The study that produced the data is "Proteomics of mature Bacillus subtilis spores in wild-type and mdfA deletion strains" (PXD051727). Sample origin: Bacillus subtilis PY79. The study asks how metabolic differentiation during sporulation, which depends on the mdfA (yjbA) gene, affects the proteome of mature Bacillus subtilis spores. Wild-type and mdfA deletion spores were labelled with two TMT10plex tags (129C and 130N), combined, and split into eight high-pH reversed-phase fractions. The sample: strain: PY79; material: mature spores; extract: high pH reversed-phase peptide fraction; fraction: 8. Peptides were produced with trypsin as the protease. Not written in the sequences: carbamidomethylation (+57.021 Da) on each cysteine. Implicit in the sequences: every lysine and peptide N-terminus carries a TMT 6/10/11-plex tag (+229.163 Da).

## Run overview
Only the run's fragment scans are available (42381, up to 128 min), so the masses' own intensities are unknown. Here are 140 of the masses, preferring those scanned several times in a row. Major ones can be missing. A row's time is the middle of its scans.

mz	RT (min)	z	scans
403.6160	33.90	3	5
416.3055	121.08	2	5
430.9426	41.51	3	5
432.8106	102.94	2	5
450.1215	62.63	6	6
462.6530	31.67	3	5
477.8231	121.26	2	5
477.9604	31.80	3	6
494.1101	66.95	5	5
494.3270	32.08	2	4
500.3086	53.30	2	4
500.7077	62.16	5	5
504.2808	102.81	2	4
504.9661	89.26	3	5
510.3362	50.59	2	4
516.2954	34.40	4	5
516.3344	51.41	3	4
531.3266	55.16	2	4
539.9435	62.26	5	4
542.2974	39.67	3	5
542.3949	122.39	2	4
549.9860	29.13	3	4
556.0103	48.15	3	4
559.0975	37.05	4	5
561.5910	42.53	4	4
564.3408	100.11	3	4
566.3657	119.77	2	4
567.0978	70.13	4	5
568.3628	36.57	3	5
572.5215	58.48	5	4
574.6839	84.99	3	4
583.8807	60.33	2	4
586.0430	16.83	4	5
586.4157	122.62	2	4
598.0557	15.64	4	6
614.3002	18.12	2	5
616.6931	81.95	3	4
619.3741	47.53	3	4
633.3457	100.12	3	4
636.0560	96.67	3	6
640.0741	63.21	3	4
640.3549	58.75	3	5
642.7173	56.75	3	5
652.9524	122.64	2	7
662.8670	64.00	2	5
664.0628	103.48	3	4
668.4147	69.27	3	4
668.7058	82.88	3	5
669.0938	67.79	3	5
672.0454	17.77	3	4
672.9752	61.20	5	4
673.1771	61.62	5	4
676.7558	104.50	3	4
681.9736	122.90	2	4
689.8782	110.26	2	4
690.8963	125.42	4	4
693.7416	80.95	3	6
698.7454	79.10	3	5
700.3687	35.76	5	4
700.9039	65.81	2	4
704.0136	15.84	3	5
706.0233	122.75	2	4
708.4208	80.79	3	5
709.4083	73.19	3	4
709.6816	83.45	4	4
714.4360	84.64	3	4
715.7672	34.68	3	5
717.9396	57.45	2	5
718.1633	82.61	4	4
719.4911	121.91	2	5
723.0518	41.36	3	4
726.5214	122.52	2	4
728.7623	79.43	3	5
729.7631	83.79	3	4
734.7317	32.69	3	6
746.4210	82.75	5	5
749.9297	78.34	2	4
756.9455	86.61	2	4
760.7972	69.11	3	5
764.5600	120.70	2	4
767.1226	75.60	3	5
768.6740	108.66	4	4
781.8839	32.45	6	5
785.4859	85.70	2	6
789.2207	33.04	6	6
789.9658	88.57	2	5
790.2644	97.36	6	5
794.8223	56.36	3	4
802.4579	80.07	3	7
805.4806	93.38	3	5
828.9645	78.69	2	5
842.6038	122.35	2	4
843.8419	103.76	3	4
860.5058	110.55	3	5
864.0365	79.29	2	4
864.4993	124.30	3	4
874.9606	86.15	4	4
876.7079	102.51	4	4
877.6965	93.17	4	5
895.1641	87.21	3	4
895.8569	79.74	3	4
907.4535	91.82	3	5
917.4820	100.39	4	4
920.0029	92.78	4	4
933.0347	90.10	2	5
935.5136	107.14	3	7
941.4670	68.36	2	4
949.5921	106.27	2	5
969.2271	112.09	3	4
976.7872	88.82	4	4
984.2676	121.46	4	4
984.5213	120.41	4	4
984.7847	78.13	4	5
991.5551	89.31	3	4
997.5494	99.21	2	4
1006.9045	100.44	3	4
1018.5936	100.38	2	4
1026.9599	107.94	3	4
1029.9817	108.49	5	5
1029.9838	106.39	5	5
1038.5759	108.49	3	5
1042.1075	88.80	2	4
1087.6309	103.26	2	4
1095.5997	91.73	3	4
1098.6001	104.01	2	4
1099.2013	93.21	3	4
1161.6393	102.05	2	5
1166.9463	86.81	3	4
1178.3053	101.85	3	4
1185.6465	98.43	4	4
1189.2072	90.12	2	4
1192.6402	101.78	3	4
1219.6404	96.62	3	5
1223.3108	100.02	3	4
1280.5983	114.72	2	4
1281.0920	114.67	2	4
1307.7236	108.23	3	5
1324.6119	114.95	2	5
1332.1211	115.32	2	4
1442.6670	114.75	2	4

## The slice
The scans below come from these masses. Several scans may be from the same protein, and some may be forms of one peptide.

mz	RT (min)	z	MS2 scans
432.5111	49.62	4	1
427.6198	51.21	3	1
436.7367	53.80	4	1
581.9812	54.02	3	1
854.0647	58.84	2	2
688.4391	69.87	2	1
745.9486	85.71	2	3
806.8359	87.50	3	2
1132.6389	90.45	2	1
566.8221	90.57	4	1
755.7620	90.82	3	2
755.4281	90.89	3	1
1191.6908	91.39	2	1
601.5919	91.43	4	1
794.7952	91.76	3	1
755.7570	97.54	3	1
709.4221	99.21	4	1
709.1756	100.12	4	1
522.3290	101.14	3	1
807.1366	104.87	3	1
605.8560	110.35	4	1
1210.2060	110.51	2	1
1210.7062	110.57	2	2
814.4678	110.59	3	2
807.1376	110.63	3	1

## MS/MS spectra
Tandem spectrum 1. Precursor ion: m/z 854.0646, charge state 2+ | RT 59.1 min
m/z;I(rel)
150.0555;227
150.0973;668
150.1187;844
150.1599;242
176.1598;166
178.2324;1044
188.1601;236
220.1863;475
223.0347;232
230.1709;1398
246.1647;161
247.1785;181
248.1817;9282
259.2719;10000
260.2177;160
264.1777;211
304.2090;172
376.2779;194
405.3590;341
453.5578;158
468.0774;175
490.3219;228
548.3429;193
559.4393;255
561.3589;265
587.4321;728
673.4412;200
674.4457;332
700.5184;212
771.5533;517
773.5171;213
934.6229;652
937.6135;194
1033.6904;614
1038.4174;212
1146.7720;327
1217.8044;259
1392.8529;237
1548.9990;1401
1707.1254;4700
Peak annotations: {"y1": 376.2779, "y3": 490.3219, "y4": 561.3589, "y5": 674.4457, "y6": 773.5171, "b1": 587.4321, "b2": 700.5184, "b3": 771.5533, "b4": 934.6229, "b5": 1033.6904, "b6": 1146.7720, "b7": 1217.8044, "a1": 559.4393, "parent": 1707.1254, "intact tag": 230.1709}
ID: KLAYVIAGGK (0.90)
Protein: Probable 3-hydroxyacyl-CoA dehydrogenase (fadN, O32178)

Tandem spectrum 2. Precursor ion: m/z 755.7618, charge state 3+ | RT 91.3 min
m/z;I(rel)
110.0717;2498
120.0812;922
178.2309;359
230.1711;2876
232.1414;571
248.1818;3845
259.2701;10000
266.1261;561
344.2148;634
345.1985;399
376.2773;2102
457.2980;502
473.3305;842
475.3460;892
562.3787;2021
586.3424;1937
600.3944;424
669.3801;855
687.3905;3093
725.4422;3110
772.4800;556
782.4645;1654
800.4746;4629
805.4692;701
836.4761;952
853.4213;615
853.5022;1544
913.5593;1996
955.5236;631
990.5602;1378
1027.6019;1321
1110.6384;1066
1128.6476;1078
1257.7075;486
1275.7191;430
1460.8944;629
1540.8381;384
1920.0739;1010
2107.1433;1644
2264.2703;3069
Peak annotations: {"y2": 232.1414, "y7": 853.4213, "y18": 1920.0739, "b1": 345.1985, "b4": 586.3424, "b6": 800.4746, "b6-18": 782.4645, "a6": 772.4800, "parent": 2264.2703, "imm(F)": 120.0812, "intact tag": 230.1711}
ID: DLGALTVGVVTRPFTFEGR picked at isotope +1 (0.50); DLGATLVGVVTRPFTFEGR picked at isotope +1 (0.25)
Protein: Cell division protein FtsZ (ftsZ, P17865), if the peptide is right

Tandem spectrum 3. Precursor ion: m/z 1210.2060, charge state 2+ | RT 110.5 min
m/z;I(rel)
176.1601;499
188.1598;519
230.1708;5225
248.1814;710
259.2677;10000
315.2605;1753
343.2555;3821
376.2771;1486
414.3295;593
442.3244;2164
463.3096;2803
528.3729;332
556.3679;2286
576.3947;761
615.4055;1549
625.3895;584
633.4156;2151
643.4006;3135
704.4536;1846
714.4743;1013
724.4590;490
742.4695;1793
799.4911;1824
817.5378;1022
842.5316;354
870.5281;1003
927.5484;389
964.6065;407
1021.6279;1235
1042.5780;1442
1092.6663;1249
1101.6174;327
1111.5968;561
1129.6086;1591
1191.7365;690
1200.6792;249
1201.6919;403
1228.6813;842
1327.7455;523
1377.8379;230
Peak annotations: {"y1": 376.2771, "y2": 463.3096, "y3": 576.3947, "y4": 633.4156, "y5": 704.4536, "y6": 817.5378, "y7": 964.6065, "y8": 1021.6279, "y9": 1092.6663, "y10": 1191.7365, "y12": 1377.8379, "b1": 343.2555, "b2": 442.3244, "b3": 556.3679, "b4": 643.4006, "b5": 742.4695, "b6": 799.4911, "b7": 870.5281, "b8": 927.5484, "b9": 1042.5780, "b10": 1129.6086, "b11": 1228.6813, "b12": 1327.7455, "y4-18": 615.4055, "b4-18": 625.3895, "b5-18": 724.4590, "b10-18": 1111.5968, "a1": 315.2605, "a2": 414.3295, "a3": 528.3729, "a5": 714.4743, "a7": 842.5316, "a10": 1101.6174, "a11": 1200.6792, "parent-17^2+": 1201.6919, "intact tag": 230.1708}
ID: LVNSVGAGDSVVAGFLAGISK (0.99)
Protein: 1-phosphofructokinase (fruK, O31714)

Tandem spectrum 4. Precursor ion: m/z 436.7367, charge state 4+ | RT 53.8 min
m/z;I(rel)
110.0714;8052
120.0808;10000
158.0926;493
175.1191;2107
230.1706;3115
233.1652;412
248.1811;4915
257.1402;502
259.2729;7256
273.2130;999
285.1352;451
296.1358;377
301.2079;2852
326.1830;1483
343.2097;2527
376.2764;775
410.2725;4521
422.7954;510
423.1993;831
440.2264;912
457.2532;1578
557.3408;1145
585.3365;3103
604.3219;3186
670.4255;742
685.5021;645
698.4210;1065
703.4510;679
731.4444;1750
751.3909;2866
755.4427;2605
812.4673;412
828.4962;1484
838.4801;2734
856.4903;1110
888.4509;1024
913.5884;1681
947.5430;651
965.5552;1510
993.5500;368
Peak annotations: {"y1": 175.1191, "y3": 343.2097, "y4": 457.2532, "y5": 604.3219, "y6": 751.3909, "y7": 888.4509, "b1": 301.2079, "b3": 585.3365, "b4": 698.4210, "b5": 755.4427, "b6": 856.4903, "b7": 993.5500, "y1-17": 158.0926, "y3-17": 326.1830, "y4-17": 440.2264, "b6-18": 838.4801, "a1": 273.2130, "a2": 410.2725, "a3": 557.3408, "a4": 670.4255, "a6": 828.4962, "a7": 965.5552, "int. HF-28": 257.1402, "int. HF": 285.1352, "int. GTH": 296.1358, "imm(H)": 110.0714, "imm(F)": 120.0808, "intact tag": 230.1706}
ID: AHFLGTHFFNPAR (0.99)
Protein: Probable 3-hydroxyacyl-CoA dehydrogenase (fadN, O32178)

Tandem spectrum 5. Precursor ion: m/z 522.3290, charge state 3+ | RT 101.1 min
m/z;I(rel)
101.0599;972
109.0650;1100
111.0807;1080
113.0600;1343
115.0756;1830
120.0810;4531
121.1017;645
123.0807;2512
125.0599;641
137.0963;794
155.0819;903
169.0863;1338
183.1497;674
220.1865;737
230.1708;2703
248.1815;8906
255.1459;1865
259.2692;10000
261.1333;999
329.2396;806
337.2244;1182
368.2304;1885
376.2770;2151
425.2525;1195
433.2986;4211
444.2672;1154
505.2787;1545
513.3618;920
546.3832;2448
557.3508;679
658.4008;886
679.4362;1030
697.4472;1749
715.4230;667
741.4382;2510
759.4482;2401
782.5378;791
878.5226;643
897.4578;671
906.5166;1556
Peak annotations: {"y1": 376.2770, "y2": 433.2986, "y3": 546.3832, "b1": 329.2396, "b2": 444.2672, "b3": 557.3508, "b4": 658.4008, "b5": 759.4482, "b6": 906.5166, "b5-18": 741.4382, "a6": 878.5226, "imm(F)": 120.0810, "intact tag": 230.1708}
ID: VDLTTFLLGK (0.99)
Protein: Transcriptional regulatory protein LevR (levR, P23914)

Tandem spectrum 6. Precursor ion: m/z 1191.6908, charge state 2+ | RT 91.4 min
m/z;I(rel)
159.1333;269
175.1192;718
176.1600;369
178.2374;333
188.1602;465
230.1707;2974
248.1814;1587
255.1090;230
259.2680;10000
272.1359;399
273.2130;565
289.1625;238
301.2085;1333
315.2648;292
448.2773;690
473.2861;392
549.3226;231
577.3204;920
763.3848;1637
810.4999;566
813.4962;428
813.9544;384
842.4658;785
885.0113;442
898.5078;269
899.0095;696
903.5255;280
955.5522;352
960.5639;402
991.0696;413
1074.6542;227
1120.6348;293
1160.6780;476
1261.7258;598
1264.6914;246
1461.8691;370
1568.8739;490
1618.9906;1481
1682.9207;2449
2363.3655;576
Peak annotations: {"y1": 175.1192, "y2": 289.1625, "y4": 473.2861, "y8": 813.4962, "y9": 960.5639, "y11": 1160.6780, "y12": 1261.7258, "y13": 1618.9906, "b1": 301.2085, "b2": 448.2773, "b3": 577.3204, "b5": 763.3848, "b6": 1120.6348, "b10": 1568.8739, "b12": 1682.9207, "b13^2+": 898.5078, "y2-17": 272.1359, "a1": 273.2130, "a3": 549.3226, "intact tag": 230.1707, "b13^2+ 13C": 899.0095}
ID: AFEADKTSIFGGIIALNR picked at isotope +1 (0.99)
Protein: Bifunctional purine biosynthesis protein PurH (purH, P12048)

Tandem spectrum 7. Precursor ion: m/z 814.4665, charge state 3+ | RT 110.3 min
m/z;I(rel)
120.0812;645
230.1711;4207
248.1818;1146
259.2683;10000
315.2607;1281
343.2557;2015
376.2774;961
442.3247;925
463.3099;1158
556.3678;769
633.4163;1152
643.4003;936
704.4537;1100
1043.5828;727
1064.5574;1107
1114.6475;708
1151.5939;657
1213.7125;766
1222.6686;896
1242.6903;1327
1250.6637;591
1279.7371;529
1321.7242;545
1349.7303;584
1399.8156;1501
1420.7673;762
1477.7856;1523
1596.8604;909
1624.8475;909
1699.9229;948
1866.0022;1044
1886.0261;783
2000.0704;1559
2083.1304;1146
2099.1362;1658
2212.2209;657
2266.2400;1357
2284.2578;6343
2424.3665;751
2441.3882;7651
Relative to scan 3, this peptide measures about 21.98 Da heavier. The peaks in common include that scan's b1, b2, b3, b4, y1, y2, y4 and y5. Moved by the same mass: scan 3's b9 to 1064.5574, b10 to 1151.5939, b11 to 1250.6637, b12 to 1349.7303.
Peak annotations: {"y1": 376.2774, "y2": 463.3099, "y4": 633.4163, "y5": 704.4537, "y16": 1699.9229, "y18": 1886.0261, "y19": 2000.0704, "y20": 2099.1362, "b1": 343.2557, "b2": 442.3247, "b3": 556.3678, "b4": 643.4003, "b9": 1064.5574, "b10": 1151.5939, "b11": 1250.6637, "b12": 1349.7303, "b13": 1420.7673, "b14": 1477.7856, "b15": 1624.8475, "b18": 1866.0022, "a1": 315.2607, "a11": 1222.6686, "a15": 1596.8604, "parent": 2441.3882, "imm(F)": 120.0812, "intact tag": 230.1711}
ID: LVNSVGAGDSVVAGFLAGISK and a sodium ion in place of a proton (+21.982 Da), position not fixed by the fragments (0.90)
Protein: 1-phosphofructokinase (fruK, O31714)

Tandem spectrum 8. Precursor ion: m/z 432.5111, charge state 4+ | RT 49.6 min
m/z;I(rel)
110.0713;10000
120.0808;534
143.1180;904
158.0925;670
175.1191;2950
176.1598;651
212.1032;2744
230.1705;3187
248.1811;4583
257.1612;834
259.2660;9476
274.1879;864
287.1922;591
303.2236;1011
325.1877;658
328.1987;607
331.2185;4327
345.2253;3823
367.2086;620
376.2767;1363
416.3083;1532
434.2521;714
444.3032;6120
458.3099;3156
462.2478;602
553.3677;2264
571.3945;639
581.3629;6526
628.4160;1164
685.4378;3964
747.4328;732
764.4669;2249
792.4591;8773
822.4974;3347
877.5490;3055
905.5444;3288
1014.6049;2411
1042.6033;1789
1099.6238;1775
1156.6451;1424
Peak annotations: {"y1": 175.1191, "y2": 274.1879, "y3": 345.2253, "y4": 458.3099, "y5": 571.3945, "y6": 628.4160, "y7": 685.4378, "y8": 822.4974, "b1": 331.2185, "b2": 444.3032, "b3": 581.3629, "b5": 792.4591, "b6": 905.5444, "b7": 1042.6033, "b8": 1099.6238, "b8^3+": 367.2086, "b9": 1156.6451, "y1-17": 158.0925, "y2-17": 257.1612, "y3-17": 328.1987, "a1": 303.2236, "a2": 416.3083, "a3": 553.3677, "a5": 764.4669, "a6": 877.5490, "a7": 1014.6049, "int. PN": 212.1032, "int. PNI": 325.1877, "int. LHPN": 462.2478, "imm(H)": 110.0713, "intact tag": 230.1705}
ID: TLHPNIHGGLLAVR (0.99)
Protein: Bifunctional purine biosynthesis protein PurH (purH, P12048)

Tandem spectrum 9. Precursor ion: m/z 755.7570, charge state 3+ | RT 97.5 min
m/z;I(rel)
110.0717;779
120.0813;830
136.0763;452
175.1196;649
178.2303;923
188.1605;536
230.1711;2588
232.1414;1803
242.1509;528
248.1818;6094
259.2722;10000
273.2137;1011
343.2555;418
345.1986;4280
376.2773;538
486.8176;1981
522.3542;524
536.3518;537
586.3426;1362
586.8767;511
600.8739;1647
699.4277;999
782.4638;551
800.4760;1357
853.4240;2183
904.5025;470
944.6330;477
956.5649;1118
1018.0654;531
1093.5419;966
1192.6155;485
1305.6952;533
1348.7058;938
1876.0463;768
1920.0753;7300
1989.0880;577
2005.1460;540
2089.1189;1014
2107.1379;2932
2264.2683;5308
Peak annotations: {"y1": 175.1196, "y2": 232.1414, "y7": 853.4240, "y18": 1920.0753, "b1": 345.1986, "b4": 586.3426, "b5": 699.4277, "b6": 800.4760, "b8": 956.5649, "y9-17": 1093.5419, "y10-17": 1192.6155, "y12-17": 1348.7058, "b6-18": 782.4638, "parent": 2264.2683, "int. LGA": 242.1509, "imm(F)": 120.0813, "intact tag": 230.1711}
ID: DLGALTVGVVTRPFTFEGR picked at isotope +1 (0.90)
Protein: Cell division protein FtsZ (ftsZ, P17865)

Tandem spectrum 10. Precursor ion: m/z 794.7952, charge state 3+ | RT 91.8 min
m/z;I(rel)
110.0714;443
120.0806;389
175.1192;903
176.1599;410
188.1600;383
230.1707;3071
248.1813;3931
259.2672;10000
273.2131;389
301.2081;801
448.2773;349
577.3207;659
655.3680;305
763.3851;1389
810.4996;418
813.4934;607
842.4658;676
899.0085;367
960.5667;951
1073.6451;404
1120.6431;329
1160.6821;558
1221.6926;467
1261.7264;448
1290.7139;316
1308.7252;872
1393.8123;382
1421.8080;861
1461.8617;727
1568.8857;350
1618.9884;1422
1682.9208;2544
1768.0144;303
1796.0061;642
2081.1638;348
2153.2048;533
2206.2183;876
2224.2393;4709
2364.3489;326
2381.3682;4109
Peak annotations: {"y1": 175.1192, "y8": 813.4934, "y9": 960.5667, "y10": 1073.6451, "y11": 1160.6821, "y12": 1261.7264, "y13": 1618.9884, "y17": 2081.1638, "b1": 301.2081, "b2": 448.2773, "b3": 577.3207, "b5": 763.3851, "b6": 1120.6431, "b7": 1221.6926, "b8": 1308.7252, "b9": 1421.8080, "b10": 1568.8857, "b12": 1682.9208, "b13": 1796.0061, "b8-18": 1290.7139, "a1": 273.2131, "a9": 1393.8123, "a13": 1768.0144, "parent": 2381.3682, "imm(F)": 120.0806, "intact tag": 230.1707}
ID: AFEADKTSIFGGIIALNR picked at isotope +1 (0.99)
Protein: Bifunctional purine biosynthesis protein PurH (purH, P12048)

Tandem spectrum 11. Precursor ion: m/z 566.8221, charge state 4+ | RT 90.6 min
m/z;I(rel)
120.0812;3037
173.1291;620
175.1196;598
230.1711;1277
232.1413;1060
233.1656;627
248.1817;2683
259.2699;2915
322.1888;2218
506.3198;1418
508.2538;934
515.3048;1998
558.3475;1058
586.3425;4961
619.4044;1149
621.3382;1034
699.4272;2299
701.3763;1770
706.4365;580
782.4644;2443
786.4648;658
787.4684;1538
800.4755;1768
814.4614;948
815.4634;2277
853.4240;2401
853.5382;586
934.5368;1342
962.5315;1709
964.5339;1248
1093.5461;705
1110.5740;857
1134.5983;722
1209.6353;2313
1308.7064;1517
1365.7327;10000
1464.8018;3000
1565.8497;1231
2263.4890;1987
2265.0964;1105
Peak annotations: {"y1": 175.1196, "y2": 232.1413, "y4": 508.2538, "y7": 853.4240, "y9": 1110.5740, "y10": 1209.6353, "y11": 1308.7064, "y12": 1365.7327, "y13": 1464.8018, "y14": 1565.8497, "b3": 515.3048, "b4": 586.3425, "b5": 699.4272, "b6": 800.4755, "b12^2+": 706.4365, "y9-17": 1093.5461, "b6-18": 782.4644, "a4": 558.3475, "imm(F)": 120.0812, "intact tag": 230.1711}
ID: DLGALTVGVVTRPFTFEGR (0.99)
Protein: Cell division protein FtsZ (ftsZ, P17865)

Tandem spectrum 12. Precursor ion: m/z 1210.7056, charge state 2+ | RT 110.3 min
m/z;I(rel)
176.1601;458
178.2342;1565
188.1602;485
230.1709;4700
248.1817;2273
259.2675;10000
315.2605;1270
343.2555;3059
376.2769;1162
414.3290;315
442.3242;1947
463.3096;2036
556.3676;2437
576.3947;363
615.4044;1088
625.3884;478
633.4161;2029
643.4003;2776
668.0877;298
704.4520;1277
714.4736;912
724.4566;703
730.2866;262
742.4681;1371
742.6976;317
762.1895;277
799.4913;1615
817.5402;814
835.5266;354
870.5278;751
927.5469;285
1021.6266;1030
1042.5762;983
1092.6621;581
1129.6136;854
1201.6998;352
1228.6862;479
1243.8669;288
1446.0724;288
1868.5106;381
Peak annotations: {"y1": 376.2769, "y2": 463.3096, "y3": 576.3947, "y4": 633.4161, "y5": 704.4520, "y6": 817.5402, "y8": 1021.6266, "y9": 1092.6621, "b1": 343.2555, "b2": 442.3242, "b3": 556.3676, "b4": 643.4003, "b5": 742.4681, "b6": 799.4913, "b7": 870.5278, "b8": 927.5469, "b9": 1042.5762, "b10": 1129.6136, "b11": 1228.6862, "y4-18": 615.4044, "b4-18": 625.3884, "b5-18": 724.4566, "a1": 315.2605, "a2": 414.3290, "a5": 714.4736, "parent-17^2+": 1201.6998, "intact tag": 230.1709}
ID: LVNSVGAGDSVVAGFLAGISK picked at isotope +1 (0.99)
Protein: 1-phosphofructokinase (fruK, O31714)

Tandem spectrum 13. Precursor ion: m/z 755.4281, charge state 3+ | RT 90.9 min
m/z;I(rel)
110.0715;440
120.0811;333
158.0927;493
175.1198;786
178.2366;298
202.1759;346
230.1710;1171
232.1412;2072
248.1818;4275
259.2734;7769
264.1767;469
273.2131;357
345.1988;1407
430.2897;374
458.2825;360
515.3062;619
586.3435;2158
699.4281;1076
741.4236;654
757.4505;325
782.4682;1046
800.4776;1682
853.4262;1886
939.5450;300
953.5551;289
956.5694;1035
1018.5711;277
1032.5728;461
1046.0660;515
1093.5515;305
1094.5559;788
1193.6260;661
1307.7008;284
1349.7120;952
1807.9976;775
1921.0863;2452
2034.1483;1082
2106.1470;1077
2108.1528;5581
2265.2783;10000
The same neutral mass as scan 11, in a different charge state and at about the same time. Shared peaks include that scan's b3, b4, b5, b6, y1, y2 and y7.
Peak annotations: {"y1": 175.1198, "y2": 232.1412, "y7": 853.4262, "b1": 345.1988, "b2": 458.2825, "b3": 515.3062, "b4": 586.3435, "b5": 699.4281, "b6": 800.4776, "b8": 956.5694, "y1-17": 158.0927, "y9-17": 1093.5515, "b6-18": 782.4682, "a2": 430.2897, "imm(F)": 120.0811, "intact tag": 230.1710}
ID: DLGALTVGVVTRPFTFEGR (0.99)
Protein: Cell division protein FtsZ (ftsZ, P17865)

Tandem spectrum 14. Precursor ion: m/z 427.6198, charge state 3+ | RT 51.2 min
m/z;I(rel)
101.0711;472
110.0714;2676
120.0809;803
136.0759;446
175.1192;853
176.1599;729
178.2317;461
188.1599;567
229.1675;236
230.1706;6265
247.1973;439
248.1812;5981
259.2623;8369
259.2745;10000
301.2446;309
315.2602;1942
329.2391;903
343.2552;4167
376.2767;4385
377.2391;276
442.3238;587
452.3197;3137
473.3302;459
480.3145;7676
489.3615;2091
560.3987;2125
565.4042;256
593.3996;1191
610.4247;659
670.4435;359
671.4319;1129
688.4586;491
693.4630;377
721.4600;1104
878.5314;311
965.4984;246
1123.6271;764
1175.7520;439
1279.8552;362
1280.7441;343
Peak annotations: {"y1": 376.2767, "y2": 489.3615, "y3": 560.3987, "y4": 688.4586, "b1": 343.2552, "b2": 480.3145, "b3": 593.3996, "b4": 721.4600, "y4-18": 670.4435, "y4-17": 671.4319, "a1": 315.2602, "a2": 452.3197, "a3": 565.4042, "a4": 693.4630, "imm(Q)": 101.0711, "imm(H)": 110.0714, "intact tag": 230.1706}
ID: IHLQALK (0.99)
Protein: Probable 3-hydroxyacyl-CoA dehydrogenase (fadN, O32178)

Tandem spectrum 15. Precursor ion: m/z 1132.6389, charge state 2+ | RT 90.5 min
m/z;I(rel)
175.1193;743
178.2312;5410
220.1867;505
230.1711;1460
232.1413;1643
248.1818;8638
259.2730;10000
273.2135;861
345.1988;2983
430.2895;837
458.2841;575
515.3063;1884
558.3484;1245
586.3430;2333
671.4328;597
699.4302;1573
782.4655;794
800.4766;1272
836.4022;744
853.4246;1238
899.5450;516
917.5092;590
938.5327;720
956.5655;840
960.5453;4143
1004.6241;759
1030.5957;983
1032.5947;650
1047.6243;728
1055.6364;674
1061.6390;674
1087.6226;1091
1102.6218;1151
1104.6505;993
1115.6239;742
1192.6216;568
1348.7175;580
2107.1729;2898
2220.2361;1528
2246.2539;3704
The same neutral mass as scan 13, in a different charge state and at about the same time. Shared peaks include that scan's b3, b4, b5, b6, b8, y1, y2 and y7.
Peak annotations: {"y1": 175.1193, "y2": 232.1413, "y7": 853.4246, "y18^2+": 960.5453, "b1": 345.1988, "b2": 458.2841, "b3": 515.3063, "b4": 586.3430, "b5": 699.4302, "b6": 800.4766, "b7": 899.5450, "b8": 956.5655, "b9": 1055.6364, "y7-17": 836.4022, "y10-17": 1192.6216, "y12-17": 1348.7175, "b6-18": 782.4655, "a2": 430.2895, "a4": 558.3484, "a5": 671.4328, "intact tag": 230.1711}
ID: DLGALTVGVVTRPFTFEGR (0.99)
Protein: Cell division protein FtsZ (ftsZ, P17865)

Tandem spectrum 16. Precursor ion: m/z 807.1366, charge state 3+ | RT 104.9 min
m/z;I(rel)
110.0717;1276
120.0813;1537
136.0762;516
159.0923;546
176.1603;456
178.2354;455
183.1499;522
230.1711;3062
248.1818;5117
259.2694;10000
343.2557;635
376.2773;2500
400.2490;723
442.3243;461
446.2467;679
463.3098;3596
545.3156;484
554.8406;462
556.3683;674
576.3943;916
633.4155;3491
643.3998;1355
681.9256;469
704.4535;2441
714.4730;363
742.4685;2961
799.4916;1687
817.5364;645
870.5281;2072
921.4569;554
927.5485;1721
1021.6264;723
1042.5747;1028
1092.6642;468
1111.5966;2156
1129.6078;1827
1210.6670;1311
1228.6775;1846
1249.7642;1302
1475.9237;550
The same neutral mass as scan 3, in a different charge state, but 6 min earlier. Recurring here: scan 3's y1, y2, y3, y4, y5, y6, y8 and y9.
Peak annotations: {"y1": 376.2773, "y2": 463.3098, "y3": 576.3943, "y4": 633.4155, "y5": 704.4535, "y6": 817.5364, "y8": 1021.6264, "y9": 1092.6642, "b1": 343.2557, "b2": 442.3243, "b3": 556.3683, "b4": 643.3998, "b5": 742.4685, "b6": 799.4916, "b7": 870.5281, "b8": 927.5485, "b9": 1042.5747, "b10": 1129.6078, "b11": 1228.6775, "b10-18": 1111.5966, "b11-18": 1210.6670, "a5": 714.4730, "imm(F)": 120.0813, "intact tag": 230.1711}
ID: LVNSVGAGDSVVAGFLAGISK (0.99)
Protein: 1-phosphofructokinase (fruK, O31714)

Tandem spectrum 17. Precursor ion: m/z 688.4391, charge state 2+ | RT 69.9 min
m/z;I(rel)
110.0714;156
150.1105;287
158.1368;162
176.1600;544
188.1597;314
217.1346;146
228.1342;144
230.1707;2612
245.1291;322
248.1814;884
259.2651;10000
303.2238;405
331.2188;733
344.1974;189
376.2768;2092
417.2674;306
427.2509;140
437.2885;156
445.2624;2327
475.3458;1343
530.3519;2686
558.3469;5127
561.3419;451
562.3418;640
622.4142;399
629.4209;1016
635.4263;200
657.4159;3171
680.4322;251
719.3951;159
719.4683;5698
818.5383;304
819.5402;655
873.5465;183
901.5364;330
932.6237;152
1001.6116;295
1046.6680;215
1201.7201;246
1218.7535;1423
Peak annotations: {"y1": 376.2768, "y2": 475.3458, "y3": 622.4142, "y4": 719.4683, "y5": 818.5383, "b1": 331.2188, "b2": 445.2624, "b3": 558.3469, "b4": 657.4159, "b6": 901.5364, "b2-18": 427.2509, "a1": 303.2238, "a2": 417.2674, "a3": 530.3519, "a4": 629.4209, "a6": 873.5465, "int. PF-28": 217.1346, "int. NL": 228.1342, "int. PF": 245.1291, "int. VPF": 344.1974, "intact tag": 230.1707}
ID: TNLVPFVK (0.99)
Protein: Bifunctional purine biosynthesis protein PurH (purH, P12048)

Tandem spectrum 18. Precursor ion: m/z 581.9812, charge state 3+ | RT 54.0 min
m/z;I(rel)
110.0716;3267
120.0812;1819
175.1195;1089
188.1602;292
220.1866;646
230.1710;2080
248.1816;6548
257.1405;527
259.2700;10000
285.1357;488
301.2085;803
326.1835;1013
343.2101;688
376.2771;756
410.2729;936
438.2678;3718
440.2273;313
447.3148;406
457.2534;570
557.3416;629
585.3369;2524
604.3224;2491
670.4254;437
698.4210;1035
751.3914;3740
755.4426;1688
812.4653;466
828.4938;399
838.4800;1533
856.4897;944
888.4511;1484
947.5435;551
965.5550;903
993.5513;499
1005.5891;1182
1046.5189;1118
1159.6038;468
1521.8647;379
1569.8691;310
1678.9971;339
The same neutral mass as scan 4, at another charge and at about the same time. The peaks in common include that scan's b6, b7, y1, y3, y4, y5, y6 and y7.
Peak annotations: {"y1": 175.1195, "y3": 343.2101, "y4": 457.2534, "y5": 604.3224, "y6": 751.3914, "y7": 888.4511, "y9": 1046.5189, "y10": 1159.6038, "b1": 301.2085, "b2": 438.2678, "b3": 585.3369, "b4": 698.4210, "b5": 755.4426, "b6": 856.4897, "b7": 993.5513, "y3-17": 326.1835, "y4-17": 440.2273, "b6-18": 838.4800, "a2": 410.2729, "a3": 557.3416, "a4": 670.4254, "a6": 828.4938, "a7": 965.5550, "int. HF-28": 257.1405, "int. HF": 285.1357, "imm(H)": 110.0716, "imm(F)": 120.0812, "intact tag": 230.1710}
ID: AHFLGTHFFNPAR (0.99)
Protein: Probable 3-hydroxyacyl-CoA dehydrogenase (fadN, O32178)

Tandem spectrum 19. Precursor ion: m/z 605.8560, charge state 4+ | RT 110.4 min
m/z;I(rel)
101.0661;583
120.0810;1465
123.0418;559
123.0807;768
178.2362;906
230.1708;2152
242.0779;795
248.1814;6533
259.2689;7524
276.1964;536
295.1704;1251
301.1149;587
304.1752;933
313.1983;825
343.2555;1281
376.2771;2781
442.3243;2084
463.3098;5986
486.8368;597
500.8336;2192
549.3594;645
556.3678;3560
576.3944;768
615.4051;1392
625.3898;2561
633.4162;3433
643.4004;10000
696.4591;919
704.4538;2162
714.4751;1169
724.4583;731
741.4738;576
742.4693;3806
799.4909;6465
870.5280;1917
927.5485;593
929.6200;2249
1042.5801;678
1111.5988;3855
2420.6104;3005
Peak annotations: {"y1": 376.2771, "y2": 463.3098, "y3": 576.3944, "y4": 633.4162, "y5": 704.4538, "b1": 343.2555, "b2": 442.3243, "b3": 556.3678, "b4": 643.4004, "b5": 742.4693, "b6": 799.4909, "b7": 870.5280, "b8": 927.5485, "b9": 1042.5801, "y4-18": 615.4051, "b4-18": 625.3898, "b5-18": 724.4583, "b10-18": 1111.5988, "a5": 714.4751, "int. GAGD": 301.1149, "imm(F)": 120.0810, "intact tag": 230.1708}
ID: LVNSVGAGDSVVAGFLAGISK picked at isotope +1 (0.99)
Protein: 1-phosphofructokinase (fruK, O31714)

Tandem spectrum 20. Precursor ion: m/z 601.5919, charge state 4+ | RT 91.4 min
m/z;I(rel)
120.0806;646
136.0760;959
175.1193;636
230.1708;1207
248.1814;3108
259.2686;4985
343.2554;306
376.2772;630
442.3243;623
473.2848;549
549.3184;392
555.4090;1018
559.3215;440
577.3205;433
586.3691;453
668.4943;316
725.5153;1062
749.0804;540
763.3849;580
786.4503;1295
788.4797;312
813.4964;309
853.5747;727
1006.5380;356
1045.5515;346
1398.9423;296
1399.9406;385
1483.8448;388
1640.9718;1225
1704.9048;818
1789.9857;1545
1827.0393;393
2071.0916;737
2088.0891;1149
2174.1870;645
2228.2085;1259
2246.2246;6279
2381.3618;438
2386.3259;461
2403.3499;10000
Peak annotations: none
ID: no confident match

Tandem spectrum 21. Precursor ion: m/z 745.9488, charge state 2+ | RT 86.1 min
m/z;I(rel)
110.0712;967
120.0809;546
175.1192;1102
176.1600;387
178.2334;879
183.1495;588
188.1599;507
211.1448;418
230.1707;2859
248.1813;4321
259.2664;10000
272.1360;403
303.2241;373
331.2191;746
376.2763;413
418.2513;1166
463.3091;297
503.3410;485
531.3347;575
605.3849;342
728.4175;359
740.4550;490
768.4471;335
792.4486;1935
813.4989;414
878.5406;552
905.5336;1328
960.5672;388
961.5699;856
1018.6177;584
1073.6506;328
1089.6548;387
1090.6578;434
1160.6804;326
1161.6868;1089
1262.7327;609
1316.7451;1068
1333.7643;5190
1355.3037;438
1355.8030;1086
Peak annotations: {"y1": 175.1192, "y8": 813.4989, "y9": 960.5672, "y10": 1073.6506, "y11": 1160.6804, "b1": 331.2191, "b2": 418.2513, "b3": 531.3347, "b6": 792.4486, "b7": 905.5336, "b8": 1018.6177, "b9": 1089.6548, "y2-17": 272.1360, "a1": 303.2241, "a3": 503.3410, "imm(F)": 120.0809, "intact tag": 230.1707, "b9 13C": 1090.6578}
ID: TSIFGGIIALNR (0.99)
Protein: Bifunctional purine biosynthesis protein PurH (purH, P12048)

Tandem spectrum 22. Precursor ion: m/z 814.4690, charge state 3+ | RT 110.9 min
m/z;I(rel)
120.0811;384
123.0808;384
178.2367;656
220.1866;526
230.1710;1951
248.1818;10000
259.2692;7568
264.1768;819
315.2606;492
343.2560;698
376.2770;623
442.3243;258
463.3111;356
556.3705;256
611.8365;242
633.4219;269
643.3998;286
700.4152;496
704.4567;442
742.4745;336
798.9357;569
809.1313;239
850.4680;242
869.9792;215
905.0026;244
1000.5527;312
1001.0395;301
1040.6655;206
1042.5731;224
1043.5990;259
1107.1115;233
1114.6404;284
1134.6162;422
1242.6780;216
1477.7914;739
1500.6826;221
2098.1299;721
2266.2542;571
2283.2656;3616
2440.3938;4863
The same neutral mass and time as scan 7, whose b2, b3, b4, b14, y2, y4 and y5 recur. So this is probably the same peptide, though this scan can't settle it alone.
Peak annotations: none
ID: no confident match

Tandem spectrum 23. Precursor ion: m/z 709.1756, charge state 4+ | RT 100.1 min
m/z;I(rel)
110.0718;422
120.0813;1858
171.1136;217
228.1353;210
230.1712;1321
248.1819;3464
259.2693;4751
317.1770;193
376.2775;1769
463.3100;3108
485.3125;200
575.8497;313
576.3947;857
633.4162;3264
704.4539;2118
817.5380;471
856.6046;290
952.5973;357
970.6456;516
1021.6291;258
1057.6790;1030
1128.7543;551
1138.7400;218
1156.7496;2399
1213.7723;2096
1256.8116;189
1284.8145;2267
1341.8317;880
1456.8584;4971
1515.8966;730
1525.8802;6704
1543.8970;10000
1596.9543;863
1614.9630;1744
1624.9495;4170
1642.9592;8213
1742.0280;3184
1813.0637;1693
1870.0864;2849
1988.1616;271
Against scan 3, the neutral mass is about 414.28 Da heavier. Shared peaks include scan 3's y1, y2, y3, y4, y5, y6 and y8. Shifted by that mass: scan 3's b2 to 856.6046 (b4 here), b3 to 970.6456 (b5 here), b4 to 1057.6790 (b6 here), b5 to 1156.7496 (b7 here), b6 to 1213.7723 (b8 here).
Peak annotations: {"y1": 376.2775, "y2": 463.3100, "y3": 576.3947, "y4": 633.4162, "y5": 704.4539, "y6": 817.5380, "y8": 1021.6291, "b4": 856.6046, "b5": 970.6456, "b6": 1057.6790, "b7": 1156.7496, "b8": 1213.7723, "b9": 1284.8145, "b10": 1341.8317, "b11": 1456.8584, "b12": 1543.8970, "b13": 1642.9592, "b14": 1742.0280, "b15": 1813.0637, "b16": 1870.0864, "b7-18": 1138.7400, "b12-18": 1525.8802, "b13-18": 1624.9495, "a7": 1128.7543, "a9": 1256.8116, "a12": 1515.8966, "a13": 1614.9630, "int. VA": 171.1136, "int. VGA": 228.1353, "imm(F)": 120.0813, "intact tag": 230.1712}
ID: GKLVNSVGAGDSVVAGFLAGISK (0.99)
Protein: 1-phosphofructokinase (fruK, O31714)

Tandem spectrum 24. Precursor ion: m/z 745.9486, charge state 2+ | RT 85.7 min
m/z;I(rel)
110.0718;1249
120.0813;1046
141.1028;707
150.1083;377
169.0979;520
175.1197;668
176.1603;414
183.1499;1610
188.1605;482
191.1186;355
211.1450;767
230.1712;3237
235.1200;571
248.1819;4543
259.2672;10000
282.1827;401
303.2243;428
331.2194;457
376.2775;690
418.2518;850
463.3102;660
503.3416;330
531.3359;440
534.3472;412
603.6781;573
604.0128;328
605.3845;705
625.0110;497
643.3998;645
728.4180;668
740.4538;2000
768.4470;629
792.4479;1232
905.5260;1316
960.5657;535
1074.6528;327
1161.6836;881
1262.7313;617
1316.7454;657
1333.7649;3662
The same precursor as scan 21 and at about the same time. Shared peaks include scan 21's b1, b2, b3, b6, b7, y1 and y9.
Peak annotations: {"y1": 175.1197, "y9": 960.5657, "b1": 331.2194, "b2": 418.2518, "b3": 531.3359, "b6": 792.4479, "b7": 905.5260, "a1": 303.2243, "a3": 503.3416, "imm(F)": 120.0813, "intact tag": 230.1712}
ID: TSIFGGIIALNR (0.99)
Protein: Bifunctional purine biosynthesis protein PurH (purH, P12048)

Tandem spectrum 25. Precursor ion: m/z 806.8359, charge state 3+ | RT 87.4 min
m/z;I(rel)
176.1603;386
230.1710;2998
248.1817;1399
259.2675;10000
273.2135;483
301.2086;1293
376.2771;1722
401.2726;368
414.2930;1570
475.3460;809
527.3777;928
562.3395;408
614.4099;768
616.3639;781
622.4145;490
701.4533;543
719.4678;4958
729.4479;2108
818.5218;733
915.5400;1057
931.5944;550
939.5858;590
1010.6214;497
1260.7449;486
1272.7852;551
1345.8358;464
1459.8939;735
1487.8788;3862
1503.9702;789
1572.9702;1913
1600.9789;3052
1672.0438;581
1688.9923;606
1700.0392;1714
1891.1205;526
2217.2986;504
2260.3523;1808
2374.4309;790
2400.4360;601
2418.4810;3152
Relative to scan 17, the neutral mass is about 1042.62 Da heavier. The peaks in common include that scan's y1, y2, y3 and y4. Moved by the same mass: scan 17's b2 to 1487.8788 (b10 here), b3 to 1600.9789 (b11 here), b4 to 1700.0392 (b12 here).
Peak annotations: {"y1": 376.2771, "y2": 475.3460, "y3": 622.4145, "y4": 719.4678, "y9": 1503.9702, "b1": 301.2086, "b2": 414.2930, "b3": 527.3777, "b4": 614.4099, "b7": 915.5400, "b10": 1487.8788, "b11": 1600.9789, "b12": 1700.0392, "y4-18": 701.4533, "y11-17": 1688.9923, "a1": 273.2135, "a10": 1459.8939, "a11": 1572.9702, "a12": 1672.0438, "intact tag": 230.1710}
ID: ALISVSDKTNLVPFVK (0.99)
Protein: Bifunctional purine biosynthesis protein PurH (purH, P12048)

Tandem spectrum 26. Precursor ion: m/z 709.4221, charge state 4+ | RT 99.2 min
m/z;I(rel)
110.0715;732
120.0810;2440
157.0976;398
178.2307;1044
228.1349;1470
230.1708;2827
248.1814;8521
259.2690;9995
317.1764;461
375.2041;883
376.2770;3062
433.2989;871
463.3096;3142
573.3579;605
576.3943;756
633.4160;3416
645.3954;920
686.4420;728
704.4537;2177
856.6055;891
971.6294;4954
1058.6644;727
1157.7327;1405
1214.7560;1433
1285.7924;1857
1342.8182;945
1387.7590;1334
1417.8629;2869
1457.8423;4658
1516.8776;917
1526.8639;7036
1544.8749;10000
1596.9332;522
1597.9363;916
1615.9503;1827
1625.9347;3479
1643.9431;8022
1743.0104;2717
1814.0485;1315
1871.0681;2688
Relative to scan 23, this peptide measures about 0.99 Da heavier. The peaks in common include that scan's b4, y1, y2, y3, y4 and y5. Moved by the same mass: that scan's b5 to 971.6294, b6 to 1058.6644, b7 to 1157.7327, b8 to 1214.7560, b9 to 1285.7924.
Peak annotations: {"y1": 376.2770, "y2": 463.3096, "y3": 576.3943, "y4": 633.4160, "y5": 704.4537, "b4": 856.6055, "b5": 971.6294, "b6": 1058.6644, "b7": 1157.7327, "b8": 1214.7560, "b9": 1285.7924, "b10": 1342.8182, "b11": 1457.8423, "b12": 1544.8749, "b13": 1643.9431, "b14": 1743.0104, "b15": 1814.0485, "b16": 1871.0681, "y5-18": 686.4420, "b12-18": 1526.8639, "b13-18": 1625.9347, "a12": 1516.8776, "a13": 1615.9503, "int. VG": 157.0976, "int. VGA": 228.1349, "int. VAGF": 375.2041, "imm(F)": 120.0810, "intact tag": 230.1708}
ID: GKLVN(deam)SVGAGDSVVAGFLAGISK (0.99)
Protein: 1-phosphofructokinase (fruK, O31714)

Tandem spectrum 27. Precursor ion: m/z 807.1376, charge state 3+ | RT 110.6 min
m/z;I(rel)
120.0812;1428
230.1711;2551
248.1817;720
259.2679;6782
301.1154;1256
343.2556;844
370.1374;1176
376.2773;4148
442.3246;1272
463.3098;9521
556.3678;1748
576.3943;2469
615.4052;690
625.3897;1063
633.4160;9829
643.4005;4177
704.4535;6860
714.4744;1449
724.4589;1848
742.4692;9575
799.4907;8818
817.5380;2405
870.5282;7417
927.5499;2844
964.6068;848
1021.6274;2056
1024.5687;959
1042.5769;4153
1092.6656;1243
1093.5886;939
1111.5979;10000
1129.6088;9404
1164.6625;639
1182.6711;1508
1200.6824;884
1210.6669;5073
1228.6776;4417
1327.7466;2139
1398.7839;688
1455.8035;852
Same precursor as scan 16, but 6 min later. Shared peaks include scan 16's y1, y2, y3, y4, y5, y6, y8 and y9.
Peak annotations: {"y1": 376.2773, "y2": 463.3098, "y3": 576.3943, "y4": 633.4160, "y5": 704.4535, "y6": 817.5380, "y7": 964.6068, "y8": 1021.6274, "y9": 1092.6656, "b1": 343.2556, "b2": 442.3246, "b3": 556.3678, "b4": 643.4005, "b5": 742.4692, "b6": 799.4907, "b7": 870.5282, "b8": 927.5499, "b9": 1042.5769, "b10": 1129.6088, "b11": 1228.6776, "b12": 1327.7466, "b13": 1398.7839, "b14": 1455.8035, "y4-18": 615.4052, "b4-18": 625.3897, "b5-18": 724.4589, "b9-18": 1024.5687, "b10-18": 1111.5979, "b11-18": 1210.6669, "a5": 714.4744, "a11": 1200.6824, "int. GAGD": 301.1154, "imm(F)": 120.0812, "intact tag": 230.1711}
ID: LVNSVGAGDSVVAGFLAGISK (0.99)
Protein: 1-phosphofructokinase (fruK, O31714)

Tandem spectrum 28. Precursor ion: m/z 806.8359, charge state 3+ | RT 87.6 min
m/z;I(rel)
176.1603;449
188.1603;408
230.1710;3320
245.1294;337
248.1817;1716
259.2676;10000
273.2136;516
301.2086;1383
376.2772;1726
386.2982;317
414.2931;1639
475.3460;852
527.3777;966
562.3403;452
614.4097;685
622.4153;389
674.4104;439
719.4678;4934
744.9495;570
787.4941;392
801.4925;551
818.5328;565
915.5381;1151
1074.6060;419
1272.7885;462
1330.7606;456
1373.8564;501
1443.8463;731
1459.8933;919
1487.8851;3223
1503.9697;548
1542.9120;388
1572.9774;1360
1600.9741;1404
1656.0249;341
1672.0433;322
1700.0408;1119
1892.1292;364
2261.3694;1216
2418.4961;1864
Same precursor as scan 25 and at about the same time. Recurring here: that scan's b10, b11, b12, y1, y2, y3, y4 and y9.
Peak annotations: {"y1": 376.2772, "y2": 475.3460, "y3": 622.4153, "y4": 719.4678, "y5": 818.5328, "y9": 1503.9697, "y13": 1892.1292, "b1": 301.2086, "b2": 414.2931, "b3": 527.3777, "b4": 614.4097, "b7": 915.5381, "b8": 1272.7885, "b9": 1373.8564, "b10": 1487.8851, "b11": 1600.9741, "b12": 1700.0408, "a1": 273.2136, "a2": 386.2982, "a10": 1459.8933, "a11": 1572.9774, "a12": 1672.0433, "parent": 2418.4961, "int. PF": 245.1294, "intact tag": 230.1710}
ID: ALISVSDKTNLVPFVK (0.99)
Protein: Bifunctional purine biosynthesis protein PurH (purH, P12048)

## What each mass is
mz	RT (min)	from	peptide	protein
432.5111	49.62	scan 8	TLHPNIHGGLLAVR	purH
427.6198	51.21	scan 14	IHLQALK	fadN
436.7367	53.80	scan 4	AHFLGTHFFNPAR	fadN
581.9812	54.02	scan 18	AHFLGTHFFNPAR	fadN
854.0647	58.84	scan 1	KLAYVIAGGK	fadN
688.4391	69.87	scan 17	TNLVPFVK	purH
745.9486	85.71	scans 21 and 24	TSIFGGIIALNR	purH
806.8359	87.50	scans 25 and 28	ALISVSDKTNLVPFVK	purH
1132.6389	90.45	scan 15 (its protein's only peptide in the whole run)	DLGALTVGVVTRPFTFEGR	ftsZ (rests on one peptide)
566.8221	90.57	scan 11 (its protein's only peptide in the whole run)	DLGALTVGVVTRPFTFEGR	ftsZ (rests on one peptide)
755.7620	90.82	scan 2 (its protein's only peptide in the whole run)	DLGALTVGVVTRPFTFEGR picked at isotope +1 (only a guess)	ftsZ, if the peptide is right (rests on one peptide)
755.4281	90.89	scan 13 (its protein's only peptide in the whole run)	DLGALTVGVVTRPFTFEGR	ftsZ (rests on one peptide)
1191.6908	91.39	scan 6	AFEADKTSIFGGIIALNR picked at isotope +1	purH
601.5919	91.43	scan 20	unknown	-
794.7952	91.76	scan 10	AFEADKTSIFGGIIALNR picked at isotope +1	purH
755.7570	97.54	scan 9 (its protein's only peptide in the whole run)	DLGALTVGVVTRPFTFEGR picked at isotope +1	ftsZ (rests on one peptide)
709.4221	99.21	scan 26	GKLVN(deam)SVGAGDSVVAGFLAGISK	fruK
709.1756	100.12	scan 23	GKLVNSVGAGDSVVAGFLAGISK	fruK
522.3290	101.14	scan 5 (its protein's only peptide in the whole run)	VDLTTFLLGK	levR (rests on one peptide)
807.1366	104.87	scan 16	LVNSVGAGDSVVAGFLAGISK	fruK
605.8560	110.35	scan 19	LVNSVGAGDSVVAGFLAGISK picked at isotope +1	fruK
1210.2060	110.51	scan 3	LVNSVGAGDSVVAGFLAGISK	fruK
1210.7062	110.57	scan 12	LVNSVGAGDSVVAGFLAGISK picked at isotope +1	fruK
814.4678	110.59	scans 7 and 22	LVNSVGAGDSVVAGFLAGISK with a sodium ion in place of a proton (+21.982 Da) (unlocalised)	fruK
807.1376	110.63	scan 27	LVNSVGAGDSVVAGFLAGISK	fruK

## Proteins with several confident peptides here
- Scans 1, 4, 14 and 18: 3 peptides of Probable 3-hydroxyacyl-CoA dehydrogenase (fadN, O32178). These scans cover residues 154-166, 463-469 and 735-744 of its 789 residues.
- Scans 3, 7, 12, 16, 19, 23, 26 and 27: 2 peptides of 1-phosphofructokinase (fruK, O31714). These scans cover residues 239-261 of its 303 residues.
- Scans 6, 8, 10, 17, 21, 24, 25 and 28: 5 peptides of Bifunctional purine biosynthesis protein PurH (purH, P12048). These scans cover residues 6-21, 66-79 and 294-311 of its 512 residues.